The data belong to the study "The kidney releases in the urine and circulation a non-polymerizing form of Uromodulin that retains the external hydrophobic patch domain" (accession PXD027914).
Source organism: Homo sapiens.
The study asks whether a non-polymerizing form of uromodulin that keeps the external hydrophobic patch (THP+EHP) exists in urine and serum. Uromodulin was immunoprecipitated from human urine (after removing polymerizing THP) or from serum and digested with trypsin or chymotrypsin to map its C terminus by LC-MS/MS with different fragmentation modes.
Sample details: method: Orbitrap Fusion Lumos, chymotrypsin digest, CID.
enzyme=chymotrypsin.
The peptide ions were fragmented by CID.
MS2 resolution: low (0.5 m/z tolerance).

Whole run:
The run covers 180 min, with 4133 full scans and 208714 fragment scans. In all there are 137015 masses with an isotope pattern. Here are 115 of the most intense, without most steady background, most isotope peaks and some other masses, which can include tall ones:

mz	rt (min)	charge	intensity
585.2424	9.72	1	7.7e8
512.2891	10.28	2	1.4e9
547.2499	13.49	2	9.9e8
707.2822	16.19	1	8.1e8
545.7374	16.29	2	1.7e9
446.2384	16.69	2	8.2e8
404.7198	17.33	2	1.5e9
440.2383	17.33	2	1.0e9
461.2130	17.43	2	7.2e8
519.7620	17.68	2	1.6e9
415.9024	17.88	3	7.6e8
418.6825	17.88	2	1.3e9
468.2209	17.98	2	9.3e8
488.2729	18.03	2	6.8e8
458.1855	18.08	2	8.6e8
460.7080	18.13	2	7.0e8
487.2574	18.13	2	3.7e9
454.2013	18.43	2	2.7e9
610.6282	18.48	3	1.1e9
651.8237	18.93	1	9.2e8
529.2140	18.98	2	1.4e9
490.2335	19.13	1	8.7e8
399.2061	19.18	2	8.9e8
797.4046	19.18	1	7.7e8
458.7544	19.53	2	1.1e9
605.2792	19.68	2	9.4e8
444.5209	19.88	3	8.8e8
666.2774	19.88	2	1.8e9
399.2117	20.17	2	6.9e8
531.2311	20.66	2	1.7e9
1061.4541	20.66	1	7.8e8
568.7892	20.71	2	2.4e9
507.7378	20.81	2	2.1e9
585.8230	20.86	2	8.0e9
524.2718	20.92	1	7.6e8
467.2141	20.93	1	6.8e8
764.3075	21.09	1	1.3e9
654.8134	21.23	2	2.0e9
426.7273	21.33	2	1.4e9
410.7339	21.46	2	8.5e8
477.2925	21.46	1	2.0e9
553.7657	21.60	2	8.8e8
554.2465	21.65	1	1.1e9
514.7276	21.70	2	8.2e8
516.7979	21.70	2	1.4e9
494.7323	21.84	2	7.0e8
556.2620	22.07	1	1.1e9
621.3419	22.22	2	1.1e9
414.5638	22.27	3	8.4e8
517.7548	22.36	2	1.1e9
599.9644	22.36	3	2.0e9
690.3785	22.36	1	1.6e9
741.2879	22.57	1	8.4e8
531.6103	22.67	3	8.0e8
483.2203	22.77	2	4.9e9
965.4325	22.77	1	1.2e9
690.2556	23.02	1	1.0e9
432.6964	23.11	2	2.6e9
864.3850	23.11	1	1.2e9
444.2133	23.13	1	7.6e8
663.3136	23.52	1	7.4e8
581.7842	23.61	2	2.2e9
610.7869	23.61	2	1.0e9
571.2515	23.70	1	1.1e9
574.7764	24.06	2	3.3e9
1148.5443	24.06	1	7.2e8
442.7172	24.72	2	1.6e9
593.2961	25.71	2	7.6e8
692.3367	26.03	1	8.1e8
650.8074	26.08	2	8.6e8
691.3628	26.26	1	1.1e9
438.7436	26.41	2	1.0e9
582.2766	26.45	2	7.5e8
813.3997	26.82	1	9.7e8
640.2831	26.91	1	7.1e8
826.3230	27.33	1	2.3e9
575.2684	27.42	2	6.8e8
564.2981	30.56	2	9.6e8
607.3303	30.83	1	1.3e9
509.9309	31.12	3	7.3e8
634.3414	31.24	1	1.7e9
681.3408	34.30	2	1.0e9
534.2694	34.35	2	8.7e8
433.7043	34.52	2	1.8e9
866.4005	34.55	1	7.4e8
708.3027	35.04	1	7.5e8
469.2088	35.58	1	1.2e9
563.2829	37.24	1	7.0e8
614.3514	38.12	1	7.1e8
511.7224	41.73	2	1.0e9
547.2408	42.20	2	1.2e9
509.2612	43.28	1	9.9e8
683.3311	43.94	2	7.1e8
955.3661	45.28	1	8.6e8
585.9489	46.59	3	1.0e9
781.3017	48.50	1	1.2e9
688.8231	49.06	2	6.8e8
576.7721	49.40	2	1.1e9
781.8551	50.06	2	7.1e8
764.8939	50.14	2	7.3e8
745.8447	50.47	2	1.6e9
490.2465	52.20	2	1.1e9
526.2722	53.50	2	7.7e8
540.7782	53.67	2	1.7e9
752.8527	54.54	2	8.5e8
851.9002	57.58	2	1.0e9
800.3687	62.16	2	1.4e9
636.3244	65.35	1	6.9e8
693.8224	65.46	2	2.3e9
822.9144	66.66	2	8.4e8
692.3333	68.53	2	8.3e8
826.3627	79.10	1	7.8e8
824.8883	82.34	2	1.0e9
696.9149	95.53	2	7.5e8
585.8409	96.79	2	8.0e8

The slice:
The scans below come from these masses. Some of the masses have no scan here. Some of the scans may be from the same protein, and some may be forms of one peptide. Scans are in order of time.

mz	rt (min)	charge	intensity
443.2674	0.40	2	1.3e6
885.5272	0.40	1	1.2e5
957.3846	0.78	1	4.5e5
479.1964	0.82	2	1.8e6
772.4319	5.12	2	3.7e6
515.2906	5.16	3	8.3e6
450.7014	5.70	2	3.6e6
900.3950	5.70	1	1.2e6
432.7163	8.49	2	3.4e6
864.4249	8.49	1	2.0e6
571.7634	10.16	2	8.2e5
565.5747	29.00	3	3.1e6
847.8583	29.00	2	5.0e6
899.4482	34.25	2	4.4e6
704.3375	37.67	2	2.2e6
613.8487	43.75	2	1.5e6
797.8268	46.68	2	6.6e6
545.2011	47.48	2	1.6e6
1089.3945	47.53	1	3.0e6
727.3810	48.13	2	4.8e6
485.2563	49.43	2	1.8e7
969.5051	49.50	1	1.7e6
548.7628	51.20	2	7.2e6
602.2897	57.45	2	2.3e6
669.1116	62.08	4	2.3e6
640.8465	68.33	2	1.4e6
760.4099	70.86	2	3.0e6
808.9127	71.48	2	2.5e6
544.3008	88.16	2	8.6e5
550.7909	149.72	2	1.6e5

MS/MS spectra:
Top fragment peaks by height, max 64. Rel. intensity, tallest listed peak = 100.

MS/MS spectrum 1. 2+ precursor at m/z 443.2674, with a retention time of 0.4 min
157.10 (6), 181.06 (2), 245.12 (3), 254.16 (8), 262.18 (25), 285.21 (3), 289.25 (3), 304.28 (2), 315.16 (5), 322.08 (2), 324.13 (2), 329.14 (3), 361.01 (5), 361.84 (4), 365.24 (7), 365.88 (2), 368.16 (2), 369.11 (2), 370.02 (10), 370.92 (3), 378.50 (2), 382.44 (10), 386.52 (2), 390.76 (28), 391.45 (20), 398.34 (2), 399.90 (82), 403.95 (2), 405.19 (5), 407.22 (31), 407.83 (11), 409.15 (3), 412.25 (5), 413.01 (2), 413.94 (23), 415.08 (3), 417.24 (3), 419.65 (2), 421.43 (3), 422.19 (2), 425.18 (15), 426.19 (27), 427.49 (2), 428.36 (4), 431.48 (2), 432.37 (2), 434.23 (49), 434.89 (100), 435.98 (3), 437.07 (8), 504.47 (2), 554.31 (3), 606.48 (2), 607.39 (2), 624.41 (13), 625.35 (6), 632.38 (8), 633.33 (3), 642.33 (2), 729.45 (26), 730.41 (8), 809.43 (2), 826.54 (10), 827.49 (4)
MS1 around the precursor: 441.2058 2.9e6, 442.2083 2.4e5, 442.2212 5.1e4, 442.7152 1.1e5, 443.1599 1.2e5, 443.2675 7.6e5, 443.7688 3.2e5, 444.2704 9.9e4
Rank 1: RPKIERS
Estimated probability: 90%
What each peak is:
245.12 → y2-17
254.16 → b2
262.18 → y2
382.44 → b3 or b6-17(2+)
390.76 → b6(2+)
434.23 → precursor-18(2+)
606.48 → b5-18
607.39 → b5-17
624.41 → b5
625.35 → b5 isotope
632.38 → y5
633.33 → y5 isotope
729.45 → y6
730.41 → y6 isotope

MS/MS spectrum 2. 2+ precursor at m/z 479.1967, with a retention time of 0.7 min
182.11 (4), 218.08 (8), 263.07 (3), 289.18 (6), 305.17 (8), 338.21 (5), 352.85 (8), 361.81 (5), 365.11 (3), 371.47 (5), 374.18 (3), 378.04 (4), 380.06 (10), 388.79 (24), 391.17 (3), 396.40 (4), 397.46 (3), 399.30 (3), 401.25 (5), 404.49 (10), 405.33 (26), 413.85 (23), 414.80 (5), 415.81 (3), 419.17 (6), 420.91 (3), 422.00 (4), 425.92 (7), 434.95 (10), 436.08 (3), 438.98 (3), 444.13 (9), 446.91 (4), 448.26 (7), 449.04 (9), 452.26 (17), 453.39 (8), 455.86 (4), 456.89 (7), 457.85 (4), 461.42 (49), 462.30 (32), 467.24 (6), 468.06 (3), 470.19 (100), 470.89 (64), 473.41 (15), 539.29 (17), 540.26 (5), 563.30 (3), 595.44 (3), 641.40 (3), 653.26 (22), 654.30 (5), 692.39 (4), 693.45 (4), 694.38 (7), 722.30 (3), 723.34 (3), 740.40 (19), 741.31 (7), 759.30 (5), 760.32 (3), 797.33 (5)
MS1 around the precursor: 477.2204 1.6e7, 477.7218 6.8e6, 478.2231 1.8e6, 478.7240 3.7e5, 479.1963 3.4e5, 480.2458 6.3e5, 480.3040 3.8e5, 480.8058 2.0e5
Rank 1: C[+57.0215]GSNSNRY
Estimated probability: 99%
From: Gelsolin (GSN, P06396)
What each peak is:
182.11 → y1
218.08 → b2
305.17 → b3
338.21 → y2
388.79 → b7(2+)
401.25 → b4-18
419.17 → b4
452.26 → y3
470.19 → precursor-18(2+)
539.29 → y4
540.26 → y4 isotope
653.26 → y5
654.30 → y5 isotope
723.34 → y6-17
740.40 → y6
741.31 → y6 isotope
759.30 → b7-17
760.32 → b7-17 isotope
797.33 → y7

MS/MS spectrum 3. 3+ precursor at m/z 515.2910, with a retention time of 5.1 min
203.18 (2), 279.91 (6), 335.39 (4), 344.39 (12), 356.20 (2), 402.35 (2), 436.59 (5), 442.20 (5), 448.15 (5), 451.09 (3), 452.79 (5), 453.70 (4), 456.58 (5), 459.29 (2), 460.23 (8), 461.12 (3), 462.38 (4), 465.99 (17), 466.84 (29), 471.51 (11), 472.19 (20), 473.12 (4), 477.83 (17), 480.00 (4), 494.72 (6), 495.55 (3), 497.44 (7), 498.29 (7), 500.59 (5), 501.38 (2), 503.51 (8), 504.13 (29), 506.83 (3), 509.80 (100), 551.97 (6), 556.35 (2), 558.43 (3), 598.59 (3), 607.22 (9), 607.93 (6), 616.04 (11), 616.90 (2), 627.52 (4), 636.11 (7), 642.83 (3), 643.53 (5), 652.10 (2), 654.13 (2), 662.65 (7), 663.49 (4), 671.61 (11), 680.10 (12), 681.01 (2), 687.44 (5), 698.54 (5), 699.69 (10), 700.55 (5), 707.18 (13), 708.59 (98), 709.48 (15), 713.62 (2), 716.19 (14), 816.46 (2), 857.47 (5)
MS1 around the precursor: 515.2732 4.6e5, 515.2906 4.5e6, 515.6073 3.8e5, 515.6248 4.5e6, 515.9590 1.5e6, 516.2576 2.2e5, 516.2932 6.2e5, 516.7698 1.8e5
Rank 1: KGKQANTEERKAAL
Estimated probability: 99%
From: Gelsolin (GSN, P06396)
What each peak is:
203.18 → y2
344.39 → y6(2+)
402.35 → y4
442.20 → b4
459.29 → y8(2+)
551.97 → y10(2+)
558.43 → y5
616.04 → y11(2+)
671.61 → b12(2+)
680.10 → y12(2+)
687.44 → y6
707.18 → b13(2+)
708.59 → y13(2+)
816.46 → y7
857.47 → b8

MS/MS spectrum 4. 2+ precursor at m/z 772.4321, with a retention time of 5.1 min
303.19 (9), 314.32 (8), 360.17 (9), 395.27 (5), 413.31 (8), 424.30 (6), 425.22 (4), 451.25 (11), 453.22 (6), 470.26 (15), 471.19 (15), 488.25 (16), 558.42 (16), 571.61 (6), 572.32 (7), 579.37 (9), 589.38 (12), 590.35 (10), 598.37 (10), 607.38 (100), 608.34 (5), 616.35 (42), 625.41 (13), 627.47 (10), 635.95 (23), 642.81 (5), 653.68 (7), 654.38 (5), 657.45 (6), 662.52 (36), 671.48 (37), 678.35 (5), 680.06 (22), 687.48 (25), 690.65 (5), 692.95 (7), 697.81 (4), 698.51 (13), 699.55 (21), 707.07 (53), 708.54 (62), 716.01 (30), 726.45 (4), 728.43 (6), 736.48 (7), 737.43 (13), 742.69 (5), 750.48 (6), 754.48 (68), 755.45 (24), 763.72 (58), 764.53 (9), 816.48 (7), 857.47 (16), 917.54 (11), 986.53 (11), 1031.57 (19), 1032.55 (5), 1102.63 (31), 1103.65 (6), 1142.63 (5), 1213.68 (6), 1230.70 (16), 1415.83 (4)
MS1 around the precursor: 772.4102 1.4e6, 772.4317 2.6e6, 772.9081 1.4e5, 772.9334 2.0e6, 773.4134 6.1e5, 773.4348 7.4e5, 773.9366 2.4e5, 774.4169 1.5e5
Same neutral mass as scan 3, at another charge and at about the same time. Recurring here: scan 3's b8, b12(2+), b13(2+), y5, y6, y7, y12(2+) and y13(2+).
Rank 1: KGKQANTEERKAAL
Estimated probability: 99%
From: Gelsolin (GSN, P06396)
What each peak is:
314.32 → b3
424.30 → b4-18
558.42 → y5
627.47 → b6
635.95 → b11(2+)
671.48 → b12(2+)
680.06 → y12(2+)
687.48 → y6
699.55 → y13-18(2+)
707.07 → b13(2+)
708.54 → y13(2+)
728.43 → b7
763.72 → precursor-18(2+)
816.48 → y7
857.47 → b8
917.54 → y8
986.53 → b9
1031.57 → y9
1032.55 → y9 isotope
1102.63 → y10
1103.65 → y10 isotope
1142.63 → b10
1213.68 → y11-17
1230.70 → y11
1415.83 → y13

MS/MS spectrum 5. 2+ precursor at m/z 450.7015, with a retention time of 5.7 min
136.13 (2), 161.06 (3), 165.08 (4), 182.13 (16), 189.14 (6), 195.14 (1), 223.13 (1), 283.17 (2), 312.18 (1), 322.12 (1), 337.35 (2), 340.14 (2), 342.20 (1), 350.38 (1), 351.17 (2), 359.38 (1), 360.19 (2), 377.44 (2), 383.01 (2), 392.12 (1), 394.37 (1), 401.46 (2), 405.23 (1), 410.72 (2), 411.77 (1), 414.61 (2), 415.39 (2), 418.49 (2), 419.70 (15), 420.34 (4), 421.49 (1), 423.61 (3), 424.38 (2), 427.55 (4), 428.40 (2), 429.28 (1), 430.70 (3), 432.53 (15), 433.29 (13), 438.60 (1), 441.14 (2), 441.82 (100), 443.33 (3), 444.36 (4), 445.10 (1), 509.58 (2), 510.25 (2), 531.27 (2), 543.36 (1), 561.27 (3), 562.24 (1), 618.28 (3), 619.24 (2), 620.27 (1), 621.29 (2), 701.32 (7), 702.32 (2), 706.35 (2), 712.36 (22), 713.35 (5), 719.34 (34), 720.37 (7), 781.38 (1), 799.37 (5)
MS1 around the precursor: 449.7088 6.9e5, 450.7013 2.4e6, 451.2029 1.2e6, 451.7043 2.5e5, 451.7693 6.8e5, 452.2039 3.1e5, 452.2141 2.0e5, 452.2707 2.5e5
Rank 1: TSKDEGTY
Estimated probability: 99%
From: Thy-1 membrane glycoprotein (THY1, P04216)
What each peak is:
136.13 → imm Y
161.06 → a2
165.08 → y1-17
182.13 → y1
189.14 → b2
283.17 → y2
340.14 → y3
441.82 → precursor-18(2+)
561.27 → b5
562.24 → b5 isotope
618.28 → b6
701.32 → b7-18
712.36 → y6
713.35 → y6 isotope
719.34 → b7
720.37 → b7 isotope
799.37 → y7

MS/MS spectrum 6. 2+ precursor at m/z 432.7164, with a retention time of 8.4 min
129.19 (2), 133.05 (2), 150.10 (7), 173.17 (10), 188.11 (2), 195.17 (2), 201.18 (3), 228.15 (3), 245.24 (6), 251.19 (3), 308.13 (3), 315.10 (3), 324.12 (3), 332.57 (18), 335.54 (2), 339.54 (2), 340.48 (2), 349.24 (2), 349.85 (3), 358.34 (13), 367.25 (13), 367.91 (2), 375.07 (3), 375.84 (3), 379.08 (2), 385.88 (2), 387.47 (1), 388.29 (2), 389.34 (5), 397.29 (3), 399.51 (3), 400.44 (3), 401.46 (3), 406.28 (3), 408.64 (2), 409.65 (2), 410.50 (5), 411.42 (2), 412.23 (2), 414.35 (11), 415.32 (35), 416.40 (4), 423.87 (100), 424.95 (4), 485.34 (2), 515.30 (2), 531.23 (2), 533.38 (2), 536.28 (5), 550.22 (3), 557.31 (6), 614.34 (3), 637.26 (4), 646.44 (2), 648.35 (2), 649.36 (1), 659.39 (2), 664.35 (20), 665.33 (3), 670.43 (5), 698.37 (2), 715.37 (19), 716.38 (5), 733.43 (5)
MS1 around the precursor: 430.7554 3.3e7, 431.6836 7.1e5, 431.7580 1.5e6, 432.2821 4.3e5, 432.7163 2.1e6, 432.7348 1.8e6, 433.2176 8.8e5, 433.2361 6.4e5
Rank 1: KVSNGAGTM
Estimated probability: 99%
From: Gelsolin (GSN, P06396)
What each peak is:
150.10 → y1
228.15 → b2
251.19 → y2
308.13 → y3
358.34 → b8(2+)
412.23 → b4-17
423.87 → precursor-18(2+)
550.22 → y6
557.31 → b6
614.34 → b7
637.26 → y7
698.37 → b8-17
715.37 → b8
716.38 → b8 isotope

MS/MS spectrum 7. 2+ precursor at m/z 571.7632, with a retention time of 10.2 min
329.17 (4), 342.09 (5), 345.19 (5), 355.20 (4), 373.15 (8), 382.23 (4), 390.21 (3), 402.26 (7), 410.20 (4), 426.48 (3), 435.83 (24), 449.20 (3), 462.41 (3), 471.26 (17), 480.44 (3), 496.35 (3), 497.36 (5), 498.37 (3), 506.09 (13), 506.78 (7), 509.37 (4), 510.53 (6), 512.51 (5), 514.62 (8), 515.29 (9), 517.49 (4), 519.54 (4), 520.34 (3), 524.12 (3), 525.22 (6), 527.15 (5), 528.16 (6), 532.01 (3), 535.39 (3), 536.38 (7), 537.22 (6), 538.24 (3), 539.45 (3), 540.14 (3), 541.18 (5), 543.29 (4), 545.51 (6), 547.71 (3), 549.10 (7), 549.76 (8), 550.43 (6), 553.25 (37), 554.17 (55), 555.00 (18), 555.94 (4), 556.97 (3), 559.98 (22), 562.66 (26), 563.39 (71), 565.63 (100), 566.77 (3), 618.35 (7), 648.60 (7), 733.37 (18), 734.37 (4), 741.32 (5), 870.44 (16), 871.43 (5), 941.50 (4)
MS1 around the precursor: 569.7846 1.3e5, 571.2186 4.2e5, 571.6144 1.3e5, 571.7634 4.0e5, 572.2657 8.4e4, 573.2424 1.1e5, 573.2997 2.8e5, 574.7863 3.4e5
Rank 1: NSAHDTDRNL
Estimated probability: 99%
From: Protein-glutamine gamma-glutamyltransferase E (TGM3, Q08188)
What each peak is:
382.23 → a4
402.26 → y3
410.20 → b4
435.83 → y7(2+)
471.26 → y8(2+)
514.62 → y9(2+)
525.22 → b5
562.66 → precursor-18(2+)
618.35 → y5
733.37 → y6
734.37 → y6 isotope
741.32 → b7
870.44 → y7
871.43 → y7 isotope
941.50 → y8

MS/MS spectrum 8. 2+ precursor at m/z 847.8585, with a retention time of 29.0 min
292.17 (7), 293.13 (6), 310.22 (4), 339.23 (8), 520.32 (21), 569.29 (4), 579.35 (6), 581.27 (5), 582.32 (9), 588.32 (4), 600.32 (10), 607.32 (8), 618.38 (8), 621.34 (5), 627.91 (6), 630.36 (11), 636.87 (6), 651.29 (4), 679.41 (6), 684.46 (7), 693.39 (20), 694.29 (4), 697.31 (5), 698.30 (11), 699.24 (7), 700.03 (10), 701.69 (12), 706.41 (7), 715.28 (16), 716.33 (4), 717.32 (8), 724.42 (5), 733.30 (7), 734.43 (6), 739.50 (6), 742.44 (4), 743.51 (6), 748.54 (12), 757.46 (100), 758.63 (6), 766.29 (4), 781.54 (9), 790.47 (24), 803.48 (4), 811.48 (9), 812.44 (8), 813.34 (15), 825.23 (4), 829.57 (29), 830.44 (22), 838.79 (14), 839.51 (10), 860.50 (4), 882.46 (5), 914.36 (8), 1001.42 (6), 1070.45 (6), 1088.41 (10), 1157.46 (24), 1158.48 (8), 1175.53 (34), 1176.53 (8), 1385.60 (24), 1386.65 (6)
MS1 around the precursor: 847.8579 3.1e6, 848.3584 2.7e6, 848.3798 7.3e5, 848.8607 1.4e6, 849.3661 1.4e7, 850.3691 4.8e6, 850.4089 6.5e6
Rank 1: DC[+57.0215]RHEN[+0.9840]TSSSPIQY
Estimated probability: 95%
From: Thy-1 membrane glycoprotein (THY1, P04216)
What each peak is:
292.17 → y2-18
310.22 → y2
520.32 → y4
569.29 → b4
607.32 → y5
693.39 → b12(2+)
698.30 → b5
757.46 → b13(2+)
781.54 → y7 or y13-18(2+)
790.47 → y13(2+)
813.34 → b6
838.79 → precursor-18(2+)
882.46 → y8
914.36 → b7
1001.42 → b8
1070.45 → b9-18
1088.41 → b9
1157.46 → b10-18
1175.53 → b10
1176.53 → b10 isotope
1385.60 → b12
1386.65 → b12 isotope

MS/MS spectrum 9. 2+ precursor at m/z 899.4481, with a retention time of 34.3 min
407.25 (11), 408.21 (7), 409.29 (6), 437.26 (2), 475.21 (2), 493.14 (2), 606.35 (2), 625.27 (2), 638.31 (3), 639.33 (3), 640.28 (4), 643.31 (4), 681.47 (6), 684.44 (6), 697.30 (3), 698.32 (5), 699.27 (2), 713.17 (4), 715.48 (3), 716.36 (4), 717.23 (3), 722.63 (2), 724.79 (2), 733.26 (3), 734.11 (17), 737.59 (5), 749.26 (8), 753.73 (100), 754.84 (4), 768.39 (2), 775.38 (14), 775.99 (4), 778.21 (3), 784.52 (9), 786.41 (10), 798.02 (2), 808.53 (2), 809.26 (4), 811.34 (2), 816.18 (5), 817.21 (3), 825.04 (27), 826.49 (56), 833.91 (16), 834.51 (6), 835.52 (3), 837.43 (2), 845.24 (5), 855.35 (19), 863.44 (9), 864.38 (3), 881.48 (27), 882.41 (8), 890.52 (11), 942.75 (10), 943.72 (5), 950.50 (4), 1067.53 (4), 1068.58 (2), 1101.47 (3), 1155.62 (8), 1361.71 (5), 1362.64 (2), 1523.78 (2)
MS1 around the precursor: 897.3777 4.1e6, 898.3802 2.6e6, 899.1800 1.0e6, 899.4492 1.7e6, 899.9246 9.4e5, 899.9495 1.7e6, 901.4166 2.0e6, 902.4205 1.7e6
Rank 1: HHSGHSPPISSQN[+0.9840]VTVL
Estimated probability: 75%
Other candidates: HHSGHSPPISSQ[+0.9840]NVTVL - 20%
From: Thy-1 membrane glycoprotein (THY1, P04216)
What each peak is (top candidate):
625.27 → b6-18
643.31 → b6
734.11 → b14(2+)
753.73 → y15-18(2+)
775.38 → b15-18(2+)
784.52 → b15(2+)
825.04 → b16-18(2+)
833.91 → b16(2+)
837.43 → b8
890.52 → precursor-18(2+)
950.50 → b9
1155.62 → y11
1361.71 → y13-18
1523.78 → y15

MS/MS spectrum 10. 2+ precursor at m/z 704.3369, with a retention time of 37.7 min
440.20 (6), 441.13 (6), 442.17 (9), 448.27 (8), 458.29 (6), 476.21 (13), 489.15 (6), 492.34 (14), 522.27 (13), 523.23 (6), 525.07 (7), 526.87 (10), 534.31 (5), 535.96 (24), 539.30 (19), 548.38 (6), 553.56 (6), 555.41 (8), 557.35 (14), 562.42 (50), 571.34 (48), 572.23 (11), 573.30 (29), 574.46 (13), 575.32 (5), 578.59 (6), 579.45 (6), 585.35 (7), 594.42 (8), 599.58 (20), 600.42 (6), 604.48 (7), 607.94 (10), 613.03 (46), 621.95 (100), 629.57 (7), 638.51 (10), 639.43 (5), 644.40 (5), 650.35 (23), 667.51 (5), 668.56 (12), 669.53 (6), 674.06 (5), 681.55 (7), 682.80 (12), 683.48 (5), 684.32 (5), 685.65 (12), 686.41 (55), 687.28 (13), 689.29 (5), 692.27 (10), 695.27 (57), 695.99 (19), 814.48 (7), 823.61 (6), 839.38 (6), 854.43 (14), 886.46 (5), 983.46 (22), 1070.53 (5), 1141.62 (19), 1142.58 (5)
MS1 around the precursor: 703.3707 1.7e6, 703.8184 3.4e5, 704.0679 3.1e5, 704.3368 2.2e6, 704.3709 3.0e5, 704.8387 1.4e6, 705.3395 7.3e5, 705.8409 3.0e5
Rank 1: HREVQGFESATF
Estimated probability: 99%
From: Gelsolin (GSN, P06396)
What each peak is:
492.34 → b8(2+)
522.27 → b4
523.23 → b4 isotope
535.96 → b9(2+)
571.34 → b10(2+)
621.95 → b11(2+)
650.35 → b5
689.29 → b6-18
695.27 → precursor-18(2+)
854.43 → b7
886.46 → y8
983.46 → b8
1070.53 → b9
1141.62 → b10
1142.58 → b10 isotope

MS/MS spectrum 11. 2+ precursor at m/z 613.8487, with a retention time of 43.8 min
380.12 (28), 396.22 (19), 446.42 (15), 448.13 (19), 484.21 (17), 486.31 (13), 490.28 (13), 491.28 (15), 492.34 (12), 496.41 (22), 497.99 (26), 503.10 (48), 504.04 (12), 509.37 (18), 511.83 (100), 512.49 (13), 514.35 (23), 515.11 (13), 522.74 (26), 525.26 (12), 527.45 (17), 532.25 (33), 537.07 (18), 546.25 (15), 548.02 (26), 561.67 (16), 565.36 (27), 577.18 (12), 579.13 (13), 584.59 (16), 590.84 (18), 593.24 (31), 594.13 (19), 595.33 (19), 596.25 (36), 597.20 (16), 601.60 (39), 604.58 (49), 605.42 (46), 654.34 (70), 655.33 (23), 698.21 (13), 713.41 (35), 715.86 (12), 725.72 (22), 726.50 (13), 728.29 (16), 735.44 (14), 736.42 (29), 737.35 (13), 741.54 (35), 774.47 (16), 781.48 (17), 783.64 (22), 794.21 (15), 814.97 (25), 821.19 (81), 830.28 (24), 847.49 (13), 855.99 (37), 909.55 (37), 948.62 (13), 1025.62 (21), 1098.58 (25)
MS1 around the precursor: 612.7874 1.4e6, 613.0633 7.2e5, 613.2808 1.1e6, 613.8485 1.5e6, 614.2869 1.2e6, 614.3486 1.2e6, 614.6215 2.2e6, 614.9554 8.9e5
Rank 1: KAGKEPGLQIW
Estimated probability: 75%
From: Gelsolin (GSN, P06396), if the peptide is right
What each peak is:
511.83 → b10(2+)
514.35 → b5
604.58 → precursor-18(2+)
713.41 → y6
781.48 → b8
909.55 → b9
1098.58 → y10

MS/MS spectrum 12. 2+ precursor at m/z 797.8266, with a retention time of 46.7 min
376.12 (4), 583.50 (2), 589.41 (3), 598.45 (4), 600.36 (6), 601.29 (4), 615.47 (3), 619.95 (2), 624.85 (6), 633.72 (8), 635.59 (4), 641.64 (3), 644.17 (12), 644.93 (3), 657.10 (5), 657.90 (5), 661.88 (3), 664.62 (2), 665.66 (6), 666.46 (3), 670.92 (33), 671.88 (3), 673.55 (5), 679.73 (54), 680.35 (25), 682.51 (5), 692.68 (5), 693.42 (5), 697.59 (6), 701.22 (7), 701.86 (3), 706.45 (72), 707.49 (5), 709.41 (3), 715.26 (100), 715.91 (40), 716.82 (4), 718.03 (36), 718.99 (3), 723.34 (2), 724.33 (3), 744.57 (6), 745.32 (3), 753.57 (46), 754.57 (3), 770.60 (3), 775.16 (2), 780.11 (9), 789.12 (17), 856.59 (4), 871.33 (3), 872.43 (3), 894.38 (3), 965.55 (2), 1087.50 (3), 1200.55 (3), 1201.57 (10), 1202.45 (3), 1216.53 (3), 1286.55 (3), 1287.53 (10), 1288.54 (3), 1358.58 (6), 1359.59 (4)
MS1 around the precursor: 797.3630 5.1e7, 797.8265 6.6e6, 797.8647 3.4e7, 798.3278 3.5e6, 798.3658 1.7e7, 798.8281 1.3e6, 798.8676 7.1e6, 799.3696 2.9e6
Rank 1: WLGNEC[+57.0215]SQDESGAAA
Estimated probability: 60%
From: Gelsolin (GSN, P06396), if the peptide is right
What each peak is:
376.12 → y5
600.36 → b5
789.12 → precursor-18(2+)
1201.57 → b10-18

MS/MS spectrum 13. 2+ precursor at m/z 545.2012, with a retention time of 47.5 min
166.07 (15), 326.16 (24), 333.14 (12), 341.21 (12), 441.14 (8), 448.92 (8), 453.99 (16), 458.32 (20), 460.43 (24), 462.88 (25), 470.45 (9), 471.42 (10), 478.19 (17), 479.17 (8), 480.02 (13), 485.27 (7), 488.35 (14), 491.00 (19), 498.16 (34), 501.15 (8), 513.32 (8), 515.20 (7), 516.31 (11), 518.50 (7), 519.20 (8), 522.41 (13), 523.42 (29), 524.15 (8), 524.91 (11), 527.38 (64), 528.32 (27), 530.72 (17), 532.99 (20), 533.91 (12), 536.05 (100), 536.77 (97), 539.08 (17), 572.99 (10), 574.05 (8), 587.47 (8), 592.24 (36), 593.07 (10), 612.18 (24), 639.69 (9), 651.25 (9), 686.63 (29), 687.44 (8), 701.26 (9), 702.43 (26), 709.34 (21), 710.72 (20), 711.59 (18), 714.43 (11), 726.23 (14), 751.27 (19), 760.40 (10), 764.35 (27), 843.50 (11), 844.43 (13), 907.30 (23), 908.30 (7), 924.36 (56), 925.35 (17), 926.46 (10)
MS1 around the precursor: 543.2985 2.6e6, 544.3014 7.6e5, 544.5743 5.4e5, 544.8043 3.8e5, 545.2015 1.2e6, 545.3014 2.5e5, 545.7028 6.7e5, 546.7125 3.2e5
Rank 1: ESFNNGDC[+57.0215]F
Estimated probability: 99%
From: Gelsolin (GSN, P06396)
What each peak is:
166.07 → y1
326.16 → y2
441.14 → y3
478.19 → b4
498.16 → y4
536.05 → precursor-18(2+)
592.24 → b5
593.07 → b5 isotope
612.18 → y5
726.23 → y6
764.35 → b7
907.30 → b8-17
908.30 → b8-17 isotope
924.36 → b8
925.35 → b8 isotope

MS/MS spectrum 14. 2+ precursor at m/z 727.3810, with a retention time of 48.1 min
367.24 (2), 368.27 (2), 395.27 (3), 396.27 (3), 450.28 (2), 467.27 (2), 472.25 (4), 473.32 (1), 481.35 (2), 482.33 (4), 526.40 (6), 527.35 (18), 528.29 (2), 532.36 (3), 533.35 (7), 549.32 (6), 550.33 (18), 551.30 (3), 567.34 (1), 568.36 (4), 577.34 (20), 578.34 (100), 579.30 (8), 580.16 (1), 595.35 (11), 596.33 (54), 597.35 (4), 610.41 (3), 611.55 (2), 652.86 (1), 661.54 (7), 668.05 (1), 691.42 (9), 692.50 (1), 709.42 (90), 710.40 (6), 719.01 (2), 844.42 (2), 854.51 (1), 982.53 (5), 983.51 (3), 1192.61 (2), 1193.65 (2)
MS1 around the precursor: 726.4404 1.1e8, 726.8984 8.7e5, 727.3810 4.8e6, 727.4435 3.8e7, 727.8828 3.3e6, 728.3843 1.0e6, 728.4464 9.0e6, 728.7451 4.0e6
Rank 1: KAPTLVDEQPLEN
Estimated probability: 75%
From: Pepsin A-3 (PGA3, P0DJD8), if the peptide is right
What each peak is:
472.25 → y4
473.32 → y4 isotope
610.41 → b6
661.54 → b12(2+)
854.51 → b8
982.53 → b9
983.51 → b9 isotope

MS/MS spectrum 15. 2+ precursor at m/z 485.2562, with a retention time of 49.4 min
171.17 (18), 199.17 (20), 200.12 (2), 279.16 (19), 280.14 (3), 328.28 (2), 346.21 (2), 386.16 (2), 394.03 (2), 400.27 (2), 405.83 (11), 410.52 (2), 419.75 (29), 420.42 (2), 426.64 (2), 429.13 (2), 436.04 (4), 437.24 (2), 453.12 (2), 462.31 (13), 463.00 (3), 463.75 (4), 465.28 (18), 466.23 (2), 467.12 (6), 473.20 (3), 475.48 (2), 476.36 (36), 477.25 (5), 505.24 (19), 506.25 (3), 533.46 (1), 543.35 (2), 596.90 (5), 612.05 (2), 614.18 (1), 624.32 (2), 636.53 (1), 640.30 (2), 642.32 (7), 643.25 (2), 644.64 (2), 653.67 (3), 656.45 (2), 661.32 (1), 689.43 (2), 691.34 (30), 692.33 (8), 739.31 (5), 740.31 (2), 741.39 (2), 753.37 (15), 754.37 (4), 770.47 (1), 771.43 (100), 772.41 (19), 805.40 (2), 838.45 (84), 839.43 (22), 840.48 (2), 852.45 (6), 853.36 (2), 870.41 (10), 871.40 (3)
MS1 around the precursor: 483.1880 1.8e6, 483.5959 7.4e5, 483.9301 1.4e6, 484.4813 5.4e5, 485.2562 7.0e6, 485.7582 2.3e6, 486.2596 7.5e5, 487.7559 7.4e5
Rank 1: VVEHPEFL
Estimated probability: 99%
From: Gelsolin (GSN, P06396)
What each peak is:
171.17 → a2
199.17 → b2
279.16 → y2
328.28 → b3
419.75 → b7(2+)
465.28 → b4
466.23 → b4 isotope
476.36 → precursor-18(2+)
505.24 → y4
506.25 → y4 isotope
642.32 → y5
643.25 → y5 isotope
691.34 → b6
692.33 → b6 isotope
753.37 → y6-18
754.37 → y6-18 isotope
771.43 → y6
772.41 → y6 isotope
838.45 → b7
839.43 → b7 isotope
852.45 → y7-18
853.36 → y7-18 isotope
870.41 → y7
871.40 → y7 isotope

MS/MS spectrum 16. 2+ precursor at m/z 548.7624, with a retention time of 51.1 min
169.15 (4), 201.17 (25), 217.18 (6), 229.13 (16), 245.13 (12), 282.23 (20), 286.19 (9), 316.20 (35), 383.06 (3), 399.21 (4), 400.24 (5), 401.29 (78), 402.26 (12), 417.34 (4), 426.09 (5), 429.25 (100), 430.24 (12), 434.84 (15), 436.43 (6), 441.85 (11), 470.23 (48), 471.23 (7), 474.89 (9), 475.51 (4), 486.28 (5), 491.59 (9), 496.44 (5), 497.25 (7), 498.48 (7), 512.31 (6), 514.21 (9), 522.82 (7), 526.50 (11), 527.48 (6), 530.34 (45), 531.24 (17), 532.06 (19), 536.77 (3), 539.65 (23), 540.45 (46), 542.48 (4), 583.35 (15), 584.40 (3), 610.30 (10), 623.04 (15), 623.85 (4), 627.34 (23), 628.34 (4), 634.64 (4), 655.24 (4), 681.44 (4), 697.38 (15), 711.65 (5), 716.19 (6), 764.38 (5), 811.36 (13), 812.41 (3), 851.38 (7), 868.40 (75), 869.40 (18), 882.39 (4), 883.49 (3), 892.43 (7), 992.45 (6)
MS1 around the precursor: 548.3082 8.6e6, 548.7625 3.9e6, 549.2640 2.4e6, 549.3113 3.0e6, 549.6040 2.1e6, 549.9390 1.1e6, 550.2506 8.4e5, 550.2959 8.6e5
Rank 1: DLGNNIHQW
Estimated probability: 99%
From: Gelsolin (GSN, P06396)
What each peak is:
201.17 → a2
229.13 → b2
286.19 → b3
400.24 → b4
434.84 → y7(2+)
470.23 → y3
471.23 → y3 isotope
486.28 → a5
491.59 → y8(2+)
497.25 → b5-17
514.21 → b5
539.65 → precursor-18(2+)
583.35 → y4
584.40 → y4 isotope
610.30 → b6-17
627.34 → b6
628.34 → b6 isotope
697.38 → y5
764.38 → b7
811.36 → y6
812.41 → y6 isotope
851.38 → y7-17
868.40 → y7
869.40 → y7 isotope
892.43 → b8

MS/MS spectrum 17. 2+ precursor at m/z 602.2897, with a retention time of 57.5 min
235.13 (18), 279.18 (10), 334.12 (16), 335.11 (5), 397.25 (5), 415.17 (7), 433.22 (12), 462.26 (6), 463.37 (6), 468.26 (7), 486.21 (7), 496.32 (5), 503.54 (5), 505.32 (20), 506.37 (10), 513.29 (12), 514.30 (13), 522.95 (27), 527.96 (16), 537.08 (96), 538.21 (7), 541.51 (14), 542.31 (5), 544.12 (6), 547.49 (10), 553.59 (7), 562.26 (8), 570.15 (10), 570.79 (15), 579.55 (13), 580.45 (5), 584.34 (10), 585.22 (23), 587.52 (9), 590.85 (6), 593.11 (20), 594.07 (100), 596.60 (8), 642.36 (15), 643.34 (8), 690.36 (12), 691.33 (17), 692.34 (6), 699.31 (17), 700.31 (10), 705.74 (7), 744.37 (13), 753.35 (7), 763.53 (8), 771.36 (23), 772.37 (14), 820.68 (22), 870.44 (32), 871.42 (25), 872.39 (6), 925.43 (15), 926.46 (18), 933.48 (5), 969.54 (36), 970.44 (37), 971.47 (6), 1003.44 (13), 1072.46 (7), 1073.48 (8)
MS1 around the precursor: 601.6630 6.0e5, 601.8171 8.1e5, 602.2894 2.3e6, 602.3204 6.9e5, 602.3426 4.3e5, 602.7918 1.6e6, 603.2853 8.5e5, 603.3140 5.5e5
Compared with scan 15, the neutral mass is about 234.07 Da heavier. The peaks in common include that scan's y2, y4, y5, y6 and y7. Moved by the same mass: that scan's b2 to 433.22 (b4 here), b3 to 562.26 (b5 here), b4 to 699.31 (b6 here), b6 to 925.43 (b8 here), b7 to 1072.46 (b9 here).
Rank 1: SM[+15.9949]VVEHPEFL
Estimated probability: 99%
From: Gelsolin (GSN, P06396)
What each peak is:
235.13 → b2
279.18 → y2
334.12 → b3
415.17 → b4-18
433.22 → b4
505.32 → y4
537.08 → b9(2+)
562.26 → b5
642.36 → y5
643.34 → y5 isotope
699.31 → b6
753.35 → y6-18
771.36 → y6
772.37 → y6 isotope
870.44 → y7
925.43 → b8
969.54 → y8
1072.46 → b9

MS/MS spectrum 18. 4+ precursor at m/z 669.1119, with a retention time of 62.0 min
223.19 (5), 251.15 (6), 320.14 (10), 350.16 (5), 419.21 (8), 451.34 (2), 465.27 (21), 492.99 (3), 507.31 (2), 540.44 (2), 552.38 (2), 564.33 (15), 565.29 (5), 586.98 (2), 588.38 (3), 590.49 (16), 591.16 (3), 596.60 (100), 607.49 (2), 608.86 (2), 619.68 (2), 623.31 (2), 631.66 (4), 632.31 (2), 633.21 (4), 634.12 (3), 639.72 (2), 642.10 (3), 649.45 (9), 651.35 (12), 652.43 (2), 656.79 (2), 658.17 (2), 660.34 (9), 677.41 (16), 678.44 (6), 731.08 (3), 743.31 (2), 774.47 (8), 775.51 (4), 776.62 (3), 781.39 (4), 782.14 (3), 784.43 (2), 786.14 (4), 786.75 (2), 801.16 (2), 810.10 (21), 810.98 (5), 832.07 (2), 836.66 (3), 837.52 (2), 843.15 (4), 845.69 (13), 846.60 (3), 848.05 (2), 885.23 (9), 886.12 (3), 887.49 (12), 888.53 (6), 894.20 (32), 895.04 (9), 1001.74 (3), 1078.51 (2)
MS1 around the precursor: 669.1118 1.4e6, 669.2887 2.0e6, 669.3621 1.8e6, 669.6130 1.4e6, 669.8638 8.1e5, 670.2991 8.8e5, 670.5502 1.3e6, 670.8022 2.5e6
Rank 1: [-17.0265]-QVLGPKPALPAGTEDTAKEDAANRKL
Estimated probability: 90%
From: Gelsolin (GSN, P06396)
What each peak is:
492.99 → b10(2+)
564.33 → y16(3+)
588.38 → b6-18
590.49 → y17-18(3+)
596.60 → y17(3+)
607.49 → b13(2+)
608.86 → y11(2+)
731.08 → y13(2+)
774.47 → b8
775.51 → b8 isotope
781.39 → y14(2+)
810.10 → y15(2+)
845.69 → y16(2+)
885.23 → y17-18(2+)
887.49 → b9
888.53 → b9 isotope
894.20 → y17(2+)
1001.74 → b20(2+)

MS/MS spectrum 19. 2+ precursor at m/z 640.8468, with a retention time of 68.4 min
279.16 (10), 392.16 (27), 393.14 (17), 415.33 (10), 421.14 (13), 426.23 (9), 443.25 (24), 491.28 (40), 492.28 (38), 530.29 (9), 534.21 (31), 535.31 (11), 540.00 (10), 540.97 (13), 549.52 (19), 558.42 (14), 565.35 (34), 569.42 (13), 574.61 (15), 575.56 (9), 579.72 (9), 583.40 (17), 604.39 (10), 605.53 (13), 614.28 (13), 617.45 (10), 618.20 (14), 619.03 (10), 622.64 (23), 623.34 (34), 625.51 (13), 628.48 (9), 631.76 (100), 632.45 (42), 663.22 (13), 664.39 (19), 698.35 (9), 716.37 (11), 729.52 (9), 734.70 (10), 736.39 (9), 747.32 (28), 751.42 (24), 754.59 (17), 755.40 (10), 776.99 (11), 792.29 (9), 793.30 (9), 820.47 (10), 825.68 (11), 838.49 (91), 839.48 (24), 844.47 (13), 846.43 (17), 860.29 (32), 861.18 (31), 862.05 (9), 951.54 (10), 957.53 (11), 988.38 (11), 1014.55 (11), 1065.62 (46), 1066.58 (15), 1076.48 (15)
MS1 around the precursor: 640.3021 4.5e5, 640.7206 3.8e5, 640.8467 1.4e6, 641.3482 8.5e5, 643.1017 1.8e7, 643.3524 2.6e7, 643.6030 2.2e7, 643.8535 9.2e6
Rank 1: SQGGISSVKLGTF
Estimated probability: 99%
From: Protein-glutamine gamma-glutamyltransferase E (TGM3, Q08188)
What each peak is:
415.33 → a5
426.23 → b5-17
443.25 → b5
530.29 → b6
565.35 → y5
617.45 → b7
631.76 → precursor-18(2+)
664.39 → y6
698.35 → b8-18
716.37 → b8
751.42 → y7
820.47 → y8-18
838.49 → y8
839.48 → y8 isotope
844.47 → b9
951.54 → y9
957.53 → b10
1014.55 → b11
1065.62 → y11
1066.58 → y11 isotope

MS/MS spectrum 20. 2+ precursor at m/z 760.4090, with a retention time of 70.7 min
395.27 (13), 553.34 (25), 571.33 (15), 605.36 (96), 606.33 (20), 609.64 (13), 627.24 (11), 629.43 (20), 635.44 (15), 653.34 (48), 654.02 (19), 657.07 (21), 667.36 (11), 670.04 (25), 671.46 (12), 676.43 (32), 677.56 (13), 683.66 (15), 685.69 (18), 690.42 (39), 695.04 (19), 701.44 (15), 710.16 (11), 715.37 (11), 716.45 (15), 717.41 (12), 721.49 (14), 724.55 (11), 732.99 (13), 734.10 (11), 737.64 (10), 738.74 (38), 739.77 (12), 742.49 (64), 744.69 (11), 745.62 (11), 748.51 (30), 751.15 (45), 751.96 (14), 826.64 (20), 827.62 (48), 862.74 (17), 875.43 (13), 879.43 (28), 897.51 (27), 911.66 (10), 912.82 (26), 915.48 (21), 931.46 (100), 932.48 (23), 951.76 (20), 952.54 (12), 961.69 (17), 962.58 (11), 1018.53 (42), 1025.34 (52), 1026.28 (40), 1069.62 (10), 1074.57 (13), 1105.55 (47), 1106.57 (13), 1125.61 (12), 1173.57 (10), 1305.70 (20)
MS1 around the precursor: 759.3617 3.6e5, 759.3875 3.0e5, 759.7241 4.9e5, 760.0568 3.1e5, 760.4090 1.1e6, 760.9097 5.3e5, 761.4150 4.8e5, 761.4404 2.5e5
Rank 1: TISISSPASAPIGRY
Estimated probability: 99%
From: Protein-glutamine gamma-glutamyltransferase E (TGM3, Q08188)
What each peak is:
395.27 → y3
553.34 → y11(2+)
571.33 → b6-18
605.36 → y5
606.33 → y5 isotope
653.34 → y13(2+)
676.43 → y6
677.56 → y6 isotope
751.15 → precursor-18(2+)
897.51 → b10-18
915.48 → b10
931.46 → y9
932.48 → y9 isotope
1018.53 → y10
1105.55 → y11
1106.57 → y11 isotope
1125.61 → b12
1305.70 → y13

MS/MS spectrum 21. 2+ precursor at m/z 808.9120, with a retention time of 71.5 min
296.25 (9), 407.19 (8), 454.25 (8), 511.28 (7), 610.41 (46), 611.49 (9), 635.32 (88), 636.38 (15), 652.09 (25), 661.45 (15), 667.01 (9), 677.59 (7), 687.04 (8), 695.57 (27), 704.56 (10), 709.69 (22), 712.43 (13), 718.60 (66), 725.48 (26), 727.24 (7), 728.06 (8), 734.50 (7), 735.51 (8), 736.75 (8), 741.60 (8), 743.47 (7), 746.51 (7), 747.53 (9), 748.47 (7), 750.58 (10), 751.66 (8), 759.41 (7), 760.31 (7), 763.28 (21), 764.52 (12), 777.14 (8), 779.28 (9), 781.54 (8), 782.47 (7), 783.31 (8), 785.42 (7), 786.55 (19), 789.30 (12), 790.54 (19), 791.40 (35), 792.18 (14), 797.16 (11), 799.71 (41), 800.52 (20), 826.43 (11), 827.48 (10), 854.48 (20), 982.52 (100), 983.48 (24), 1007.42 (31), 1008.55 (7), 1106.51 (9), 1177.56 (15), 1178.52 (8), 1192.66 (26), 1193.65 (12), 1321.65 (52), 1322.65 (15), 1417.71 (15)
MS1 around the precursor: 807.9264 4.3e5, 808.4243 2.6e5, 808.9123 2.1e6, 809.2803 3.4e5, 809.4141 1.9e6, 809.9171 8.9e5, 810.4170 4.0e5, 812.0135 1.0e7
Rank 1: KAPTLVDEQPLENY
Estimated probability: 99%
From: Pepsin A-3 (PGA3, P0DJD8)
What each peak is:
296.25 → y2
407.19 → y3-18
511.28 → b5
610.41 → b6
611.49 → b6 isotope
635.32 → y5
636.38 → y5 isotope
661.45 → b12(2+)
718.60 → b13(2+)
725.48 → b7
763.28 → y6
799.71 → precursor-18(2+)
826.43 → a8
854.48 → b8
982.52 → b9
983.48 → b9 isotope
1007.42 → y8
1008.55 → y8 isotope
1106.51 → y9
1192.66 → b11
1193.65 → b11 isotope
1321.65 → b12
1322.65 → b12 isotope
1417.71 → y12

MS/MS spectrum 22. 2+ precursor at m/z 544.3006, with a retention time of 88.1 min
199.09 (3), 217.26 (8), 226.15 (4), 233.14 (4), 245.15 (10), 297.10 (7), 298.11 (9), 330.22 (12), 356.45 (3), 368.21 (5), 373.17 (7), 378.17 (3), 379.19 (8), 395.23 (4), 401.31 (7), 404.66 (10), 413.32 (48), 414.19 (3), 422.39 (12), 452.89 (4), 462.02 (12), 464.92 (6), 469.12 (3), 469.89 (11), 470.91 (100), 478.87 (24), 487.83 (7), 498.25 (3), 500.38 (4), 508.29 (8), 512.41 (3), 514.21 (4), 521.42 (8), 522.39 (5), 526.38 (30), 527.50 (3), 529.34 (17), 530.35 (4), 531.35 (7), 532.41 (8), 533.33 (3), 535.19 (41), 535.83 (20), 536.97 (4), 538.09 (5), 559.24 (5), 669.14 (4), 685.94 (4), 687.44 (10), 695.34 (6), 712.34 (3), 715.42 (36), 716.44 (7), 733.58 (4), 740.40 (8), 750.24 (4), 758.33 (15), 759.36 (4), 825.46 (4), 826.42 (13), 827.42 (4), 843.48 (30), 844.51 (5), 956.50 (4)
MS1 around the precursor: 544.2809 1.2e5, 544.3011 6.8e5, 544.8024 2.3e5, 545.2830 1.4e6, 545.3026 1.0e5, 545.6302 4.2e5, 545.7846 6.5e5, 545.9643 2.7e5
Rank 1: FPQWKAPTL
Estimated probability: 99%
From: Pepsin A-3 (PGA3, P0DJD8)
What each peak is:
233.14 → y2
245.15 → b2
330.22 → y3
373.17 → b3
401.31 → y4
413.32 → y7-18(2+)
422.39 → y7(2+)
470.91 → y8(2+)
478.87 → b8(2+)
512.41 → y5-17
529.34 → y5
530.35 → y5 isotope
535.19 → precursor-18(2+)
559.24 → b4
687.44 → b5
715.42 → y6
716.44 → y6 isotope
740.40 → b6-18
758.33 → b6
759.36 → b6 isotope
825.46 → y7-18
826.42 → y7-17
843.48 → y7
844.51 → y7 isotope
956.50 → b8

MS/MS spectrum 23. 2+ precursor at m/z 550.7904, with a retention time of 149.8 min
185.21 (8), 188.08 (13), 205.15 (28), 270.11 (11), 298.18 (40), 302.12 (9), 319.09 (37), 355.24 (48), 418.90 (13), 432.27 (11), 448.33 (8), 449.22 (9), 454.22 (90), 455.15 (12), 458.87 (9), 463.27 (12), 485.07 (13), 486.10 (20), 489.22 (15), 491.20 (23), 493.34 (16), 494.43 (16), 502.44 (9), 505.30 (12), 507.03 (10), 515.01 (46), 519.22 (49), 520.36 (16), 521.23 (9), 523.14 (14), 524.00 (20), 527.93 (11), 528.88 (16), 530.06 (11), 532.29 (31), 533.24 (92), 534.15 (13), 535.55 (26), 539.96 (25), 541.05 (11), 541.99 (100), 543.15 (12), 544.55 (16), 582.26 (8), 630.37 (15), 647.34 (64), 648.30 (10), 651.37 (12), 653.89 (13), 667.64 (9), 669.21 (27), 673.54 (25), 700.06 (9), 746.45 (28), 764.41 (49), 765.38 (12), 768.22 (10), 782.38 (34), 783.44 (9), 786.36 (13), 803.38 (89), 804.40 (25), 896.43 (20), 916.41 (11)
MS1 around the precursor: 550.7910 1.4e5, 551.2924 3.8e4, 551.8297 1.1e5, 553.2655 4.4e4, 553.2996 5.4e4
Rank 1: [+42.0106]-AALGVQSINW
Estimated probability: 99%
From: Protein-glutamine gamma-glutamyltransferase E (TGM3, Q08188)
What each peak is:
185.21 → b2
205.15 → y1
270.11 → a3
298.18 → b3
302.12 → y2-17
319.09 → y2
355.24 → b4
432.27 → y3
454.22 → b5
455.15 → b5 isotope
519.22 → y4
520.36 → y4 isotope
541.99 → precursor-18(2+)
582.26 → b6
647.34 → y5
648.30 → y5 isotope
651.37 → b7-18
746.45 → y6
764.41 → b8-18
782.38 → b8
783.44 → b8 isotope
786.36 → y7-17
803.38 → y7
804.40 → y7 isotope
896.43 → b9
916.41 → y8

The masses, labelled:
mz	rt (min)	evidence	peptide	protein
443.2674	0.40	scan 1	RPKIERS	-
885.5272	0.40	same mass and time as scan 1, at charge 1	RPKIERS	-
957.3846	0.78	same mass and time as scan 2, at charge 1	C[+57.0215]GSNSNRY	GSN
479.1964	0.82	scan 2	C[+57.0215]GSNSNRY	GSN
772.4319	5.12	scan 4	KGKQANTEERKAAL	GSN
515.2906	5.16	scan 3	KGKQANTEERKAAL	GSN
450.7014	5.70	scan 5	TSKDEGTY	THY1
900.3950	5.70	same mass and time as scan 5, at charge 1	TSKDEGTY	THY1
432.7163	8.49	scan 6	KVSNGAGTM	GSN
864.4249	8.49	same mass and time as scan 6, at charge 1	KVSNGAGTM	GSN
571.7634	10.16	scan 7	NSAHDTDRNL	TGM3
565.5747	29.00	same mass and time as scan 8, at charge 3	DC[+57.0215]RHEN[+0.9840]TSSSPIQY	THY1
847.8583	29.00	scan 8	DC[+57.0215]RHEN[+0.9840]TSSSPIQY	THY1
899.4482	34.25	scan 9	HHSGHSPPISSQN[+0.9840]VTVL (site uncertain)	THY1
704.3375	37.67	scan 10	HREVQGFESATF	GSN
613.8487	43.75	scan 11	KAGKEPGLQIW (uncertain)	GSN, if the peptide is right
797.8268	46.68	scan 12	WLGNEC[+57.0215]SQDESGAAA (uncertain)	GSN, if the peptide is right
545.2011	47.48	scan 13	ESFNNGDC[+57.0215]F	GSN
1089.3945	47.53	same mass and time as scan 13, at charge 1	ESFNNGDC[+57.0215]F	GSN
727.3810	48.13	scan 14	KAPTLVDEQPLEN (uncertain)	PGA3, if the peptide is right
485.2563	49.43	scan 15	VVEHPEFL	GSN
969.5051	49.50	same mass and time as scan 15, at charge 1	VVEHPEFL	GSN
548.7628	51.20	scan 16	DLGNNIHQW	GSN
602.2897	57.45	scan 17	SM[+15.9949]VVEHPEFL	GSN
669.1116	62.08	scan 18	[-17.0265]-QVLGPKPALPAGTEDTAKEDAANRKL	GSN
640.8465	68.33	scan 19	SQGGISSVKLGTF	TGM3
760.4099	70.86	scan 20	TISISSPASAPIGRY	TGM3
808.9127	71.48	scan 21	KAPTLVDEQPLENY	PGA3
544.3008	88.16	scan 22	FPQWKAPTL	PGA3
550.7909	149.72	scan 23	[+42.0106]-AALGVQSINW	TGM3

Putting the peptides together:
- Scans 2, 3, 4, 6, 10, 13, 15, 16, 17 and 18: 9 peptides of Gelsolin (GSN, P06396). These scans cover residues 51-60, 146-157, 208-216, 219-235, 272-297, 302-310 and 346-359 of its 782 residues. Scans 11 and 12 may belong here too.
- Scans 5, 8 and 9: 3 peptides of Thy-1 membrane glycoprotein (THY1, P04216). These scans cover residues 37-50, 95-102 and 107-123 of its 161 residues.
- Scans 7, 19, 20 and 23: 4 peptides of Protein-glutamine gamma-glutamyltransferase E (TGM3, Q08188). These scans cover residues 2-11, 97-111, 119-131 and 298-307 of its 693 residues.
- Scans 21 and 22: 2 peptides of Pepsin A-3 (PGA3, P0DJD8). These scans cover residues 54-71 of its 388 residues. Scan 14 may belong here too.